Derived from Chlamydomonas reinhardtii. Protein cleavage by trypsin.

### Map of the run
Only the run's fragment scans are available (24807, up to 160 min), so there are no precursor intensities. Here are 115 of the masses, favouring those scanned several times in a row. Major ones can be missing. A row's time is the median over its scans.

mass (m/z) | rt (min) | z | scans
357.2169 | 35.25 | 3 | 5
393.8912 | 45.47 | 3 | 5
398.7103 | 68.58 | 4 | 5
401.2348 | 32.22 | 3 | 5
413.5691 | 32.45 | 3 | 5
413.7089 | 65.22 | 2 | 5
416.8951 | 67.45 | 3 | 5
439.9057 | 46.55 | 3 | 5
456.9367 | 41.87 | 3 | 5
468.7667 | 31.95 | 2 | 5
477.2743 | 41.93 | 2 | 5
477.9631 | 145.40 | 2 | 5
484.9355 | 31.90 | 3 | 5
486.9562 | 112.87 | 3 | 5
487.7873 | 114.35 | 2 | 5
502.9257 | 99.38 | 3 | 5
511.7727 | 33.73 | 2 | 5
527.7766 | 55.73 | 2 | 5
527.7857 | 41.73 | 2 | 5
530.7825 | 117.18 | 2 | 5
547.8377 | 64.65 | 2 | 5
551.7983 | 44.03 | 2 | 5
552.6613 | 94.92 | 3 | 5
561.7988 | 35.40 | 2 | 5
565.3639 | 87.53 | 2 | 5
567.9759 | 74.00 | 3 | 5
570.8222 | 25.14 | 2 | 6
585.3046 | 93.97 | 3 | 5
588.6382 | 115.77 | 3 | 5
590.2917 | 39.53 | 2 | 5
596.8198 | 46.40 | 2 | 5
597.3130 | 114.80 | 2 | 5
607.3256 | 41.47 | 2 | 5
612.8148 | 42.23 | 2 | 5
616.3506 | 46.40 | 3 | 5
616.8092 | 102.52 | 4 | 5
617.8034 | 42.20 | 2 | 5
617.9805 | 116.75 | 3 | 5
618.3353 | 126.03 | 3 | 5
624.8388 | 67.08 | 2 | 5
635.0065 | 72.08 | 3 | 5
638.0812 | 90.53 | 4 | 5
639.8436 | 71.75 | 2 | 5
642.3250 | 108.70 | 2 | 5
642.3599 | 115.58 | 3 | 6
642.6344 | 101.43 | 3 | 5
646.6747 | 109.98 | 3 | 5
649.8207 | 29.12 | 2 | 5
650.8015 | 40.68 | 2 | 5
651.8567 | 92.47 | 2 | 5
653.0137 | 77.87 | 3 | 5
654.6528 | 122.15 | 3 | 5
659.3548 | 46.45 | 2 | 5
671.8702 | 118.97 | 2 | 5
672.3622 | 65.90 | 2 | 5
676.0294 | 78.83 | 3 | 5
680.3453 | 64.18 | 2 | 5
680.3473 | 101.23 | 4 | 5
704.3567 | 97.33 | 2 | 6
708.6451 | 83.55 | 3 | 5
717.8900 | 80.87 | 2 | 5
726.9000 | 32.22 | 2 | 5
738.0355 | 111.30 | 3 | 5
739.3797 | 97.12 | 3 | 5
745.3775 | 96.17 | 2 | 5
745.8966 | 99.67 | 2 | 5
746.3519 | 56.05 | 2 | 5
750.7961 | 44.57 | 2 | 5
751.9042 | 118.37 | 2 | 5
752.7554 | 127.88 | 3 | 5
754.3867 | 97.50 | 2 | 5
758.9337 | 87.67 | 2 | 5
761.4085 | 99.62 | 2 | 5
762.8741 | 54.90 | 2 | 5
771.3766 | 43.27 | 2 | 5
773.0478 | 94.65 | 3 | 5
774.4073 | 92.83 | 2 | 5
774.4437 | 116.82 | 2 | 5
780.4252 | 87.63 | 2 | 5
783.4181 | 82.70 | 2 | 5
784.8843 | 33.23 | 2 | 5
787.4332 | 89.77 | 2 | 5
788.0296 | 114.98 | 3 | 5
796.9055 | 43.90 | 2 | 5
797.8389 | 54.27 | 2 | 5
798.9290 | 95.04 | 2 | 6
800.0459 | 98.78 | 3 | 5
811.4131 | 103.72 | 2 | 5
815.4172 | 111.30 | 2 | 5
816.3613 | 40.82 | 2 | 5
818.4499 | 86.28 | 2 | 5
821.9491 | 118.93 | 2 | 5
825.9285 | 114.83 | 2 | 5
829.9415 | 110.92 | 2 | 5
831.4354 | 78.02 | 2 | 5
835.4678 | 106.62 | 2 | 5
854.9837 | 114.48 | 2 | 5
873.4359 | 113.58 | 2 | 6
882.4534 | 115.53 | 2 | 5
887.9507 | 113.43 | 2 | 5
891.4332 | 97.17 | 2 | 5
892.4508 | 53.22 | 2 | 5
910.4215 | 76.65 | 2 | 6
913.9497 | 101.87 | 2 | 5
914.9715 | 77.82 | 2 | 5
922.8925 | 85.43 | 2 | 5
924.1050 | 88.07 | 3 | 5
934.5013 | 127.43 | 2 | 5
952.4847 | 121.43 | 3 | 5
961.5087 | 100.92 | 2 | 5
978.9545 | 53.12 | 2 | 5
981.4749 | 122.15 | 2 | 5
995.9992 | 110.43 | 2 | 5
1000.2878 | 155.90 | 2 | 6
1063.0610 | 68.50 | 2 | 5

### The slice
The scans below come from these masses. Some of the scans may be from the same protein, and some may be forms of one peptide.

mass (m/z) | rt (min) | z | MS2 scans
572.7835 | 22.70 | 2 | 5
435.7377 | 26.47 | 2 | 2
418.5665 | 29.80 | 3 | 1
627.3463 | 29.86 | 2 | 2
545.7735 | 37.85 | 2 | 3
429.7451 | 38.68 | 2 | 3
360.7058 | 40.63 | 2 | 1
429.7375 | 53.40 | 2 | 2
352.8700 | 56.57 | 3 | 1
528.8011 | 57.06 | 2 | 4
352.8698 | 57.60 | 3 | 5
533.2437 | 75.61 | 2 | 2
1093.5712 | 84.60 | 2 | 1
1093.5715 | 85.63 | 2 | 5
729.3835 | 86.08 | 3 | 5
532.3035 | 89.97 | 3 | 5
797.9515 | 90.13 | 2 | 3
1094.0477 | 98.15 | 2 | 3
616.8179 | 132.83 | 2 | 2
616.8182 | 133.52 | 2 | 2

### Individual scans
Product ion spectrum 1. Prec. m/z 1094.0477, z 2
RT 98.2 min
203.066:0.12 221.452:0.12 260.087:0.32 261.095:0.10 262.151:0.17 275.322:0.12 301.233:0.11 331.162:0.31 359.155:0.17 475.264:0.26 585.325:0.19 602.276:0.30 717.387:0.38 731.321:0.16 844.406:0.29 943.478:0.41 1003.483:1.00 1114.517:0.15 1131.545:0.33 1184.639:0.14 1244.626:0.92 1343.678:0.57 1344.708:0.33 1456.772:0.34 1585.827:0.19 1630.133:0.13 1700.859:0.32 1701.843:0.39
Peaks accounted for: 203.066: b2 | 260.087: b3 | 262.151: y2 | 331.162: a4 | 359.155: b4 | 475.264: y4 | 602.276: b6 | 717.387: y6 | 731.321: b7 | 844.406: b8 | 943.478: b9 | 1003.483: y9 | 1114.517: y10-NH3 | 1131.545: y10 | 1184.639: b11 | 1244.626: y11 | 1343.678: y12 | 1456.772: y13 | 1585.827: y14 | 1700.859: y15
Best hit: SDGVKDELVLQGNDLENVSR
Confidence in the match: 99%

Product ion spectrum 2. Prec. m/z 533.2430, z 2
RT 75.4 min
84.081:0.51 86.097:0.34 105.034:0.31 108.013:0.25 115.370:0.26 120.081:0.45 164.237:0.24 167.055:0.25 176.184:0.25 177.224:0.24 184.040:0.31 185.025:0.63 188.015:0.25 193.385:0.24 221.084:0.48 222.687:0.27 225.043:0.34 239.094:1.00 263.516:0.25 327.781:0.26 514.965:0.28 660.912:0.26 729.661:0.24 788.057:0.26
Peaks accounted for: none made
Best hit: no peptide assigned

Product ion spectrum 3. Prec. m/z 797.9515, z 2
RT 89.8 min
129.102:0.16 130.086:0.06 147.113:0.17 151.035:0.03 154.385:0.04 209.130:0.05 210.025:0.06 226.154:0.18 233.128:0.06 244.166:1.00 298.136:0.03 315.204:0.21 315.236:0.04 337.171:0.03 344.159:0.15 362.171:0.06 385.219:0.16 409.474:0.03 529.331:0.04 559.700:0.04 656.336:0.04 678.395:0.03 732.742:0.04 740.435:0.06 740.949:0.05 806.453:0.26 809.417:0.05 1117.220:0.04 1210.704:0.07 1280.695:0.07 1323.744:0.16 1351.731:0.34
Peaks accounted for: 129.102: y1-H2O | 130.086: y1-NH3 | 147.113: y1 | 226.154: y2-H2O | 244.166: y2 | 315.204: y3 | 344.159: int(PYT-H2O) | 362.171: int(PYT) | 385.219: b3 | 529.331: y5 | 678.395: b6 | 740.435: y13(2+) | 806.453: b7 | 1280.695: b11 | 1323.744: a12 | 1351.731: b12
Best hit: DLRPPVQPYTLAPK
Confidence in the match: 99%

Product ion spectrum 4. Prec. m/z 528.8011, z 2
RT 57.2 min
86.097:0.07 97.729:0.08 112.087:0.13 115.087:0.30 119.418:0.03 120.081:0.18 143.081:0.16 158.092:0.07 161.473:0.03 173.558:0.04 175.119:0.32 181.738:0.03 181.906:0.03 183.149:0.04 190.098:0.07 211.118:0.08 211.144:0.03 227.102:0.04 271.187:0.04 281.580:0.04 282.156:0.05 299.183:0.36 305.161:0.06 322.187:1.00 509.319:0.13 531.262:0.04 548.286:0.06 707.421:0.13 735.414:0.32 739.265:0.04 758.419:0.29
Peaks accounted for: 86.097: Imm-L/I | 112.087: Imm-R-NH3 | 115.087: a2 | 120.081: Imm-F | 143.081: b2 | 158.092: y1-NH3 | 175.119: y1 | 183.149: int(PL-CO) | 211.144: int(PL) | 227.102: int(PE) | 271.187: a3 | 282.156: b3-NH3 | 299.183: b3 | 305.161: y2-NH3 | 322.187: y2 | 509.319: b5 | 531.262: y4-NH3 | 548.286: y4 | 707.421: a7 | 735.414: b7 | 758.419: y6
Best hit: AARPLPEFR
Confidence in the match: 99%

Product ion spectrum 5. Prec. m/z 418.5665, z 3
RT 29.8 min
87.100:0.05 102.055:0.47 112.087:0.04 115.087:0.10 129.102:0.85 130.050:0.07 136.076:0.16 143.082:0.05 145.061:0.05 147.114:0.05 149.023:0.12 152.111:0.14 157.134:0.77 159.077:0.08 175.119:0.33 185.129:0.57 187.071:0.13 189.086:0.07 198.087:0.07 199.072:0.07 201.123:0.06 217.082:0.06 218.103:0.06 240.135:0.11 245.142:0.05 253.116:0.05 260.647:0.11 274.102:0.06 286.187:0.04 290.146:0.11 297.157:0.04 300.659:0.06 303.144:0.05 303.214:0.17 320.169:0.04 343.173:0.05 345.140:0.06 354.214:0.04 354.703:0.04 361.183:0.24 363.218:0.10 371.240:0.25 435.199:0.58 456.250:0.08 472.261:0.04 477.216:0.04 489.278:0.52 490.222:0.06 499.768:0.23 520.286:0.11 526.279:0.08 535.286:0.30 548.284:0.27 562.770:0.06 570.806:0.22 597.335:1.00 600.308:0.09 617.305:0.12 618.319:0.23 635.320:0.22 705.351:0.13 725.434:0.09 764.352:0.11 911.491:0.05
Peaks accounted for: 102.055: Imm-E | 112.087: Imm-R-NH3 | 157.134: a2 | 175.119: y1 | 185.129: b2 | 274.102: int(SGE) | 345.140: int(ASGE) | 354.214: y3-NH3 | 354.703: y6-NH3(2+) | 363.218: y6(2+) | 371.240: y3 | 456.250: y8(2+) | 499.768: y9(2+) | 526.279: y10-H2O(2+) | 535.286: y10(2+) | 570.806: y11(2+) | 597.335: y5 | 725.434: y6 | 911.491: y8
Best hit: LAASGEKPEPVR
Confidence in the match: 99%
Probably co-isolated: YRDLSEADRK, 3+, precursor 418.21. Ions: 147.114: y1 | 303.214: y2 | 320.169: b2 | 435.199: b3 | 489.278: y4 | 548.284: b4 | 618.319: y5 | 635.320: b5 | 705.351: y6 | 764.352: b6

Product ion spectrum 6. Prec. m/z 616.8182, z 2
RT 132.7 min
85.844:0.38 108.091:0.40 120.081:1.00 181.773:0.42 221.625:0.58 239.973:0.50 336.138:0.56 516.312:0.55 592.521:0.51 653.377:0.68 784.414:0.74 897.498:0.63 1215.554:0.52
Peaks accounted for: 120.081: Imm-F | 336.138: b3 | 516.312: y4 | 653.377: y5 | 784.414: y6 | 897.498: y7
Best hit: MGFLMHVLER
Confidence in the match: 90%

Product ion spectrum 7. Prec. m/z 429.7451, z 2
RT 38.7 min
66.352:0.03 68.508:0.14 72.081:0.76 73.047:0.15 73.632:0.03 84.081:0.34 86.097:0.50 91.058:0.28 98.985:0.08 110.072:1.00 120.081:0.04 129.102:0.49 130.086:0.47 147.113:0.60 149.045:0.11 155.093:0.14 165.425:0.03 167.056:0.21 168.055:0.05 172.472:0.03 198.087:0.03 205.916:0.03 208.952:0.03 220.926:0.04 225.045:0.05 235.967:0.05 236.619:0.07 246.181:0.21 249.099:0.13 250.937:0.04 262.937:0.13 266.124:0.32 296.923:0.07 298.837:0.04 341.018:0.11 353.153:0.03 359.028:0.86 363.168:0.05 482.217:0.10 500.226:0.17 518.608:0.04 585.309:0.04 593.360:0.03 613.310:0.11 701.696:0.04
Peaks accounted for: 72.081: Imm-V | 84.081: Imm-K-NH3 | 86.097: Imm-L/I | 110.072: Imm-H | 120.081: Imm-F | 129.102: y1-H2O | 130.086: y1-NH3 | 147.113: y1 | 246.181: y2 | 249.099: b2-NH3 | 266.124: b2 | 353.153: b3 | 363.168: int(QSF) | 482.217: b4-H2O | 500.226: b4 | 593.360: y5 | 613.310: b5
Best hit: HQSFIVK
Confidence in the match: 95%

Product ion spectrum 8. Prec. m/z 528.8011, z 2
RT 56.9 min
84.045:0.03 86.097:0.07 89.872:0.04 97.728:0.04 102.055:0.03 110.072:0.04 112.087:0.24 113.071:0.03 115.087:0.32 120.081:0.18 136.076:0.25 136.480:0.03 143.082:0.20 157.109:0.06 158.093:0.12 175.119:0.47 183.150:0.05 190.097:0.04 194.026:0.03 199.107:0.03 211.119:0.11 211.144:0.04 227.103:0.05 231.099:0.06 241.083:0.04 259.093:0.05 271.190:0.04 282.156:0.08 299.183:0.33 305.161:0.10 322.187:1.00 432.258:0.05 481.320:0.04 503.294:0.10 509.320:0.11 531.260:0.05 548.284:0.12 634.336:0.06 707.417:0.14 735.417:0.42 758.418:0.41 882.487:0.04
Same precursor as scan 4 and at about the same time. Recurring here: that scan's b2, b3, b5, b7, y1, y2, y4 and y6.
Peaks accounted for: 84.045: Imm-E-H2O | 86.097: Imm-L/I | 102.055: Imm-E | 112.087: Imm-R-NH3 | 115.087: a2 | 120.081: Imm-F | 143.082: b2 | 157.109: y1-H2O | 158.093: y1-NH3 | 175.119: y1 | 183.150: int(PL-CO) | 199.107: int(PE-CO) | 211.144: int(PL) | 227.103: int(PE) | 271.190: a3 | 282.156: b3-NH3 | 299.183: b3 | 305.161: y2-NH3 | 322.187: y2 | 509.320: b5 | 531.260: y4-NH3 | 548.284: y4 | 707.417: a7 | 735.417: b7 | 758.418: y6 | 882.487: b8
Best hit: AARPLPEFR
Confidence in the match: 99%

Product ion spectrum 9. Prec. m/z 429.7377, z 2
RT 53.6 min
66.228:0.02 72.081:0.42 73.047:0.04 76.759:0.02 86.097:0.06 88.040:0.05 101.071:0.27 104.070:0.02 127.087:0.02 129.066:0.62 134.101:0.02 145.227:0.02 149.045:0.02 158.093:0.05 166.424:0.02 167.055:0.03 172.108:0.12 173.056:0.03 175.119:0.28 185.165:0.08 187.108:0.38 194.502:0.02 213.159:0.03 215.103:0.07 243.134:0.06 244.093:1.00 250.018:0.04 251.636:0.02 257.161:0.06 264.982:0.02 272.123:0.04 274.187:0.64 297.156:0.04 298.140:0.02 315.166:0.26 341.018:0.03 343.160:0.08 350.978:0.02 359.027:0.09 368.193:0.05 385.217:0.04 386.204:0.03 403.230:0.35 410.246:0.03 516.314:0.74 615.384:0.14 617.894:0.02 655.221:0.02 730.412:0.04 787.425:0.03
Peaks accounted for: 72.081: Imm-V | 86.097: Imm-L/I | 88.040: Imm-D | 101.071: a2 | 129.066: b2 | 158.093: y1-NH3 | 173.056: int(GD) | 175.119: y1 | 185.165: int(VL-CO) | 187.108: int(DV-CO) | 213.159: int(VL) | 215.103: int(DV) | 243.134: int(LE) | 244.093: b3 | 257.161: y2-NH3 | 272.123: int(GDV) | 274.187: y2 | 315.166: a4 | 343.160: b4 | 385.217: y3-H2O | 386.204: y3-NH3 | 403.230: y3 | 516.314: y4 | 615.384: y5 | 730.412: y6 | 787.425: y7
Best hit: AGDVLEVR
Confidence in the match: 99%

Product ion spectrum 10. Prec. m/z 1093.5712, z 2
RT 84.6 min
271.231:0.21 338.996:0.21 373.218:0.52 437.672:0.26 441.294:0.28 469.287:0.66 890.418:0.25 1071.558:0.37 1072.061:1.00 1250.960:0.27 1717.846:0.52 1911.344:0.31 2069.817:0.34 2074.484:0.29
Peaks accounted for: 373.218: y3 | 441.294: a4 | 469.287: b4 | 1717.846: y15
Best hit: LAQRPTTTPAQYTPWTPTR
Confidence in the match: 60%

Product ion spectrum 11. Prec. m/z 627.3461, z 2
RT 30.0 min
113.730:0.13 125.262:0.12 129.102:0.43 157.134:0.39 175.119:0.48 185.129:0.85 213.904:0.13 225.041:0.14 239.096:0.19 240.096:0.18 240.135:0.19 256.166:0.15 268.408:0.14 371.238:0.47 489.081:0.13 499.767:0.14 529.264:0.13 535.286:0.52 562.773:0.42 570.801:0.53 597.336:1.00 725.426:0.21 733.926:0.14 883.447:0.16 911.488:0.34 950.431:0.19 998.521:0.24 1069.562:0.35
Same neutral mass as scan 5, in a different charge state and at about the same time. Recurring here: scan 5's y1, y3, y5, y6, y8, y9(2+), y10(2+) and y11(2+).
Peaks accounted for: 157.134: a2 | 175.119: y1 | 185.129: b2 | 256.166: b3 | 371.238: y3 | 499.767: y9(2+) | 529.264: b6 | 535.286: y10(2+) | 570.801: y11(2+) | 597.336: y5 | 725.426: y6 | 883.447: b9 | 911.488: y8 | 998.521: y9 | 1069.562: y10
Best hit: LAASGEKPEPVR
Confidence in the match: 99%

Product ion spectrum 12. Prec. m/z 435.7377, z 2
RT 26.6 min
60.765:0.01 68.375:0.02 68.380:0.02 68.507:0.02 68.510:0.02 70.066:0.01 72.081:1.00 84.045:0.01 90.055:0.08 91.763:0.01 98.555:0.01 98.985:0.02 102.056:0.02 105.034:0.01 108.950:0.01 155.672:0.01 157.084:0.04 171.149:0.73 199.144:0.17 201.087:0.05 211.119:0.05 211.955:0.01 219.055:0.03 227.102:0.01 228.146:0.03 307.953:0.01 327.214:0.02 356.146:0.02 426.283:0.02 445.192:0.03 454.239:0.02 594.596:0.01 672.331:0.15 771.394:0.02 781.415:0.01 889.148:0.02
Peaks accounted for: 70.066: Imm-P | 72.081: Imm-V | 84.045: Imm-E-H2O | 90.055: y1 | 102.056: Imm-E | 171.149: a2 | 199.144: b2 | 201.087: y2-H2O | 227.102: int(PE) | 228.146: int(AR) | 327.214: int(VAR) | 356.146: int(PEE) | 426.283: b4 | 445.192: y4 | 454.239: int(ARPE) | 672.331: y6 | 771.394: y7 | 781.415: b7
Best hit: VVARPEEA
Confidence in the match: 95%

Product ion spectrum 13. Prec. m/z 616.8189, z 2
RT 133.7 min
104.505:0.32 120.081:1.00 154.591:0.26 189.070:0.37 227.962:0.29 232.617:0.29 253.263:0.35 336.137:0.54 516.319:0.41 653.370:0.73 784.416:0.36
Same precursor as scan 6. Recurring here: that scan's b3, y4, y5 and y6.
Peaks accounted for: 120.081: Imm-F | 189.070: b2 | 336.137: b3 | 516.319: y4 | 653.370: y5 | 784.416: y6
Best hit: MGFLMHVLER
Confidence in the match: 99%

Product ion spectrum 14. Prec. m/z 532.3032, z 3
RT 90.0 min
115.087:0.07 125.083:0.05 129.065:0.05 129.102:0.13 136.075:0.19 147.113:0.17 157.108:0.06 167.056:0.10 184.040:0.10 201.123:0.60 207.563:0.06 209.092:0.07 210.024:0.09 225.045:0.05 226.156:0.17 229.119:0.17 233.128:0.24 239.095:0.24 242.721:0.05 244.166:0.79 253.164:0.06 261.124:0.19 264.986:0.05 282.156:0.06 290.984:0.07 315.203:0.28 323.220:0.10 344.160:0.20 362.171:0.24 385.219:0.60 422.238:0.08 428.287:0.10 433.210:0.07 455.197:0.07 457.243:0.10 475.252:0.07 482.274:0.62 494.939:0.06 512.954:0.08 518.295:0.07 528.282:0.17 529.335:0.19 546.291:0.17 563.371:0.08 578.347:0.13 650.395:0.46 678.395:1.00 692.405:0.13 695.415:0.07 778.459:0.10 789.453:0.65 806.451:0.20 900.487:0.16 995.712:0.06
The same neutral mass as scan 3, in a different charge state and at about the same time. Shared peaks include scan 3's b3, b6, b7, y1, y2, y3 and y5.
Peaks accounted for: 129.102: y1-H2O | 136.075: Imm-Y | 147.113: y1 | 201.123: a2 | 226.156: y2-H2O | 229.119: b2 | 233.128: b4-NH3(2+) | 244.166: y2 | 261.124: int(PY) | 315.203: y3 | 344.160: int(PYT-H2O) | 362.171: int(PYT) | 385.219: b3 | 422.238: int(PPVQ) | 428.287: y4 | 482.274: b4 | 529.335: y5 | 546.291: int(PYTLA) | 650.395: a6 | 678.395: b6 | 692.405: y6 | 778.459: a7 | 789.453: y7 | 806.451: b7 | 900.487: y8-NH3
Best hit: DLRPPVQPYTLAPK
Confidence in the match: 99%

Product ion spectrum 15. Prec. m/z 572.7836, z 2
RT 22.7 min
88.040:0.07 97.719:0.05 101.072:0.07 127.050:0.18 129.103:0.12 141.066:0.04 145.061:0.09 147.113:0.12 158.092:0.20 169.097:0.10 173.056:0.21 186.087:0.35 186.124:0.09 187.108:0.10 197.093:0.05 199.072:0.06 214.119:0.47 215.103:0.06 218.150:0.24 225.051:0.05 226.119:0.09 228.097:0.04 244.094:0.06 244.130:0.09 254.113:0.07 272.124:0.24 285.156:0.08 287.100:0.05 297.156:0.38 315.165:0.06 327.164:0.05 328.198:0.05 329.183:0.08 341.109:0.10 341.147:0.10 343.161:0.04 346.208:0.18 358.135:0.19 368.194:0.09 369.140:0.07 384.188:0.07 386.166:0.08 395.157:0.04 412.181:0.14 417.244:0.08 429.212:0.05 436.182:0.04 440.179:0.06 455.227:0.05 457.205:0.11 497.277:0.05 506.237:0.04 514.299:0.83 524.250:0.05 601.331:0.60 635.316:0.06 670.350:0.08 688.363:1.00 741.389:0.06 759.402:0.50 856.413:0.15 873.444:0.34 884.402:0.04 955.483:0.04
Peaks accounted for: 88.040: Imm-D | 101.072: Imm-Q | 129.103: y1-H2O | 145.061: a2 | 147.113: y1 | 158.092: int(NA-CO) | 169.097: int(PA) | 173.056: b2 | 186.087: int(NA) | 186.124: int(VN-CO) | 187.108: int(DV-CO) | 214.119: int(VN) | 215.103: int(DV) | 218.150: y2 | 244.130: a3 | 254.113: b3-H2O | 272.124: b3 | 285.156: int(VNA) | 297.156: int(PAQ) | 328.198: y3-H2O | 329.183: y3-NH3 | 343.161: int(ASSP) | 346.208: y3 | 368.194: int(PAQA) | 369.140: b4-NH3 | 384.188: int(SPAQ) | 386.166: b4 | 417.244: y4 | 429.212: a5 | 440.179: b5-NH3 | 457.205: b5 | 497.277: y5-NH3 | 514.299: y5 | 601.331: y6 | 670.350: y7-H2O | 688.363: y7 | 741.389: y8-H2O | 759.402: y8 | 856.413: y9-NH3 | 873.444: y9 | 955.483: y10-NH3
Best hit: GDVNASSPAQAK
Confidence in the match: 99%

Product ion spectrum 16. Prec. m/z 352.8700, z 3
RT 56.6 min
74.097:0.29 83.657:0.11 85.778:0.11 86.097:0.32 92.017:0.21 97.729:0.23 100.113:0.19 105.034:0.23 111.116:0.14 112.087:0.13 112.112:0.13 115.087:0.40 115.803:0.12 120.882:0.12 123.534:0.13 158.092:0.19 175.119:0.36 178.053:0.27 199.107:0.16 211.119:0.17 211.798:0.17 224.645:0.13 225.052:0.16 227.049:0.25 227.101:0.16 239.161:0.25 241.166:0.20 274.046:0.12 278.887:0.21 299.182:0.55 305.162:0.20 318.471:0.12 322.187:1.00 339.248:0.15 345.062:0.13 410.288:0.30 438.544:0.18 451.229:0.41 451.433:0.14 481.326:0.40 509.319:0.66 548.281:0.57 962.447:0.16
The same neutral mass as scan 4, at another charge. Shared peaks include that scan's b3, b5, y1, y2 and y4.
Peaks accounted for: 86.097: Imm-L/I | 112.087: Imm-R-NH3 | 115.087: a2 | 158.092: y1-NH3 | 175.119: y1 | 199.107: int(PE-CO) | 227.101: int(PE) | 299.182: b3 | 305.162: y2-NH3 | 322.187: y2 | 451.229: y3 | 481.326: a5 | 509.319: b5 | 548.281: y4
Best hit: AARPLPEFR
Confidence in the match: 99%

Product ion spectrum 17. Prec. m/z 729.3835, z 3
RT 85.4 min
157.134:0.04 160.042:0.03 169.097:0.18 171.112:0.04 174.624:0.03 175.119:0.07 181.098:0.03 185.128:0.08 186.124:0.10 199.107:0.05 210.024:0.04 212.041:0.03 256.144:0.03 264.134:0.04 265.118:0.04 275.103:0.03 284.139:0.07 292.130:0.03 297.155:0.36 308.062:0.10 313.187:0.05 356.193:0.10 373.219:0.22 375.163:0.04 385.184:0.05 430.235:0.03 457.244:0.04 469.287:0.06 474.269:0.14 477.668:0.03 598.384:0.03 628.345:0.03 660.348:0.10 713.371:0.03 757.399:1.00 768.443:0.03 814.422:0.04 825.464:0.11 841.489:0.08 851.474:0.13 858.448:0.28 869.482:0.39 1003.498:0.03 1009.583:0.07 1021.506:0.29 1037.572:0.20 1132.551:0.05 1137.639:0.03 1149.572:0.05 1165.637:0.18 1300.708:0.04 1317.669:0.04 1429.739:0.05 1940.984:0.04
Peaks accounted for: 157.134: a2 | 169.097: int(PA) | 171.112: int(PT-CO) | 175.119: y1 | 181.098: int(PT-H2O) | 185.128: b2 | 199.107: int(PT) | 256.144: int(PW-CO) | 264.134: int(QY-CO) | 265.118: int(YT) | 284.139: int(PW) | 292.130: int(QY) | 297.155: int(PAQ) | 313.187: b3 | 356.193: y3-NH3 | 373.219: y3 | 385.184: int(TPW) | 457.244: y4-NH3 | 469.287: b4 | 474.269: y4 | 660.348: y5 | 757.399: y6 | 768.443: b7 | 841.489: a8 | 851.474: b8-H2O | 858.448: y7 | 869.482: b8 | 1003.498: y8-H2O | 1009.583: a10 | 1021.506: y8 | 1037.572: b10 | 1132.551: y9-NH3 | 1137.639: a11 | 1149.572: y9 | 1165.637: b11 | 1317.669: y11 | 1429.739: b13
Best hit: LAQRPTTTPAQYTPWTPTR
Confidence in the match: 99%

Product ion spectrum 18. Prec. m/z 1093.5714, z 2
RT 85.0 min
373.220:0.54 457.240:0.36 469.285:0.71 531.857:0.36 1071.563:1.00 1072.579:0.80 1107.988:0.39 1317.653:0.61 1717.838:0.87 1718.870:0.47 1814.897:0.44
The same neutral mass as scan 17, in a different charge state and at about the same time. The peaks in common include that scan's b4, y3 and y11.
Peaks accounted for: 373.220: y3 | 457.240: y4-NH3 | 469.285: b4 | 1317.653: y11 | 1717.838: y15
Best hit: LAQRPTTTPAQYTPWTPTR
Confidence in the match: 60%

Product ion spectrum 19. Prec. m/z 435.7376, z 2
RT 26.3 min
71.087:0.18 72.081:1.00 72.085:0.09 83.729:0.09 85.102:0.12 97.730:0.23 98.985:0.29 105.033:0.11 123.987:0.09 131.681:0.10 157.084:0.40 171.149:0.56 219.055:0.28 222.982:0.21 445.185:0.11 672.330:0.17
Peaks accounted for: 72.081: Imm-V | 171.149: a2 | 445.185: y4 | 672.330: y6
Best hit: VVARPEEA
Confidence in the match: 90%

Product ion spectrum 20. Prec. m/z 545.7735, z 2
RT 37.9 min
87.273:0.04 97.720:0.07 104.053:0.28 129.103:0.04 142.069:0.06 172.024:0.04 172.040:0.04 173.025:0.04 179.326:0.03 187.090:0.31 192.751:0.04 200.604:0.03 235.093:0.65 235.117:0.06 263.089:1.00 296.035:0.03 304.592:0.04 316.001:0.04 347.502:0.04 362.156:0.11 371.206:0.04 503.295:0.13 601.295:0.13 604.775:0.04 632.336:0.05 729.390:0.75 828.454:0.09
Peaks accounted for: 104.053: Imm-M | 129.103: y1-H2O | 235.093: a2 | 263.089: b2 | 362.156: b3 | 503.295: y4 | 632.336: y5 | 729.390: y6 | 828.454: y7
Best hit: MMVPEAERK
Confidence in the match: 99%

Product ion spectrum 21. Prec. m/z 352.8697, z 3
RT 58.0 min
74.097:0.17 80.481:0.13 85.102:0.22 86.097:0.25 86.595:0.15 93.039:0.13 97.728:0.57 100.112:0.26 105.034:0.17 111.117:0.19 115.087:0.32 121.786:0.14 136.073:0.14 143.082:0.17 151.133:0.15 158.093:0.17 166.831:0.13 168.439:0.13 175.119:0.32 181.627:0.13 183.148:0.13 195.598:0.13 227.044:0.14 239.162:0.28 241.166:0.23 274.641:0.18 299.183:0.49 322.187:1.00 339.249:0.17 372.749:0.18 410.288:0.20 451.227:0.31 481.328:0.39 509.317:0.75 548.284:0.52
Same neutral mass as scan 4, at another charge. The peaks in common include that scan's b2, b3, b5, y1, y2 and y4.
Peaks accounted for: 86.097: Imm-L/I | 115.087: a2 | 143.082: b2 | 158.093: y1-NH3 | 175.119: y1 | 274.641: y4(2+) | 299.183: b3 | 322.187: y2 | 451.227: y3 | 481.328: a5 | 509.317: b5 | 548.284: y4
Best hit: AARPLPEFR
Confidence in the match: 99%

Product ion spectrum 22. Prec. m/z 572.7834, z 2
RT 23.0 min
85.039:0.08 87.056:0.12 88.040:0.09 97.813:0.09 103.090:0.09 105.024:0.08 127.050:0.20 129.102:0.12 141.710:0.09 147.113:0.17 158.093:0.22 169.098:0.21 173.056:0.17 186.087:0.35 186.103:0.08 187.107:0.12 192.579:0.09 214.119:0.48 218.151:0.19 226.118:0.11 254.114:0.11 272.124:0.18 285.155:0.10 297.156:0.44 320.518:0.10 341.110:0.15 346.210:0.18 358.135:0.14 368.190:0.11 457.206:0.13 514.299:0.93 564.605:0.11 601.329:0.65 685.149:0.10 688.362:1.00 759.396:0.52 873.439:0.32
Same precursor as scan 15 and at about the same time. Shared peaks include scan 15's y1, y2, y3, y5, y6, y7, y8 and y9.
Peaks accounted for: 87.056: Imm-N | 88.040: Imm-D | 129.102: y1-H2O | 147.113: y1 | 158.093: int(NA-CO) | 169.098: int(PA) | 173.056: b2 | 186.087: int(NA) | 214.119: int(VN) | 218.151: y2 | 254.114: b3-H2O | 272.124: b3 | 285.155: int(VNA) | 297.156: int(PAQ) | 346.210: y3 | 368.190: int(PAQA) | 457.206: b5 | 514.299: y5 | 601.329: y6 | 688.362: y7 | 759.396: y8 | 873.439: y9
Best hit: GDVNASSPAQAK
Confidence in the match: 99%

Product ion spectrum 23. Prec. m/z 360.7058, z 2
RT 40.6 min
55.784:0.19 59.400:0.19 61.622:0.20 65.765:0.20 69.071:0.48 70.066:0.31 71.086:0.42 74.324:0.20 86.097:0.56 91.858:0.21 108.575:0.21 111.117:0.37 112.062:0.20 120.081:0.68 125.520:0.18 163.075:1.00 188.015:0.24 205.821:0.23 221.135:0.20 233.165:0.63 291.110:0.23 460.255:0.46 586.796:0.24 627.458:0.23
Peaks accounted for: none made
Best hit: not identified

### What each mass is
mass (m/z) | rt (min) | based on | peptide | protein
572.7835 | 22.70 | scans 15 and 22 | GDVNASSPAQAK | Uncharacterized protein (A8I7A8)
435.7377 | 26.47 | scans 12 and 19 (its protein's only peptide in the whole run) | VVARPEEA | Large ribosomal subunit protein uL11m (A8J6G9) (rests on one peptide)
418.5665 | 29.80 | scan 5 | LAASGEKPEPVR | Uncharacterized protein (A8J493)
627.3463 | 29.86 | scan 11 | LAASGEKPEPVR | Uncharacterized protein (A8J493)
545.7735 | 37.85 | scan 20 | MMVPEAERK | Uncharacterized protein (A8I7A8)
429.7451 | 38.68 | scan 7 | HQSFIVK | Uncharacterized protein (A8J493)
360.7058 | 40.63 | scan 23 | unassigned | -
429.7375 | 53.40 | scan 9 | AGDVLEVR | Uncharacterized protein (A8I7A8)
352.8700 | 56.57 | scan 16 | AARPLPEFR | Uncharacterized protein (A8I7A8)
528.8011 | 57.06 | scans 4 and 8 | AARPLPEFR | Uncharacterized protein (A8I7A8)
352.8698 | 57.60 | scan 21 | AARPLPEFR | Uncharacterized protein (A8I7A8)
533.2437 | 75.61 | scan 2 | unassigned | -
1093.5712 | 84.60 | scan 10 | LAQRPTTTPAQYTPWTPTR (uncertain) | Uncharacterized protein (A8I7A8), if the peptide is right
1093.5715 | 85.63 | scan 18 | LAQRPTTTPAQYTPWTPTR (uncertain) | Uncharacterized protein (A8I7A8), if the peptide is right
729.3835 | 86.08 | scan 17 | LAQRPTTTPAQYTPWTPTR | Uncharacterized protein (A8I7A8)
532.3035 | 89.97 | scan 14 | DLRPPVQPYTLAPK | Uncharacterized protein (A8I7A8)
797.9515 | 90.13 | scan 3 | DLRPPVQPYTLAPK | Uncharacterized protein (A8I7A8)
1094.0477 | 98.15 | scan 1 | SDGVKDELVLQGNDLENVSR | Large ribosomal subunit protein uL6 alpha-beta domain-containing protein (A8JDP4)
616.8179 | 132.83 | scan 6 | MGFLMHVLER | Uncharacterized protein (A8I7A8)
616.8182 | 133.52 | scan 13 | MGFLMHVLER | Uncharacterized protein (A8I7A8)

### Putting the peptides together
- Scans 3, 4, 6, 8, 9, 13, 14, 15, 16, 17, 20, 21 and 22: 7 peptides of Uncharacterized protein (CHLRE_07g322500v5, A8I7A8). These scans cover residues 63-74, 144-176, 188-197 and 205-230 of its 312 residues. Scans 10 and 18 may belong here too.
- Scans 5, 7 and 11: 2 peptides of Uncharacterized protein (CHLRE_08g360900v5, A8J493). These scans cover residues 53-59 and 66-77 of its 145 residues.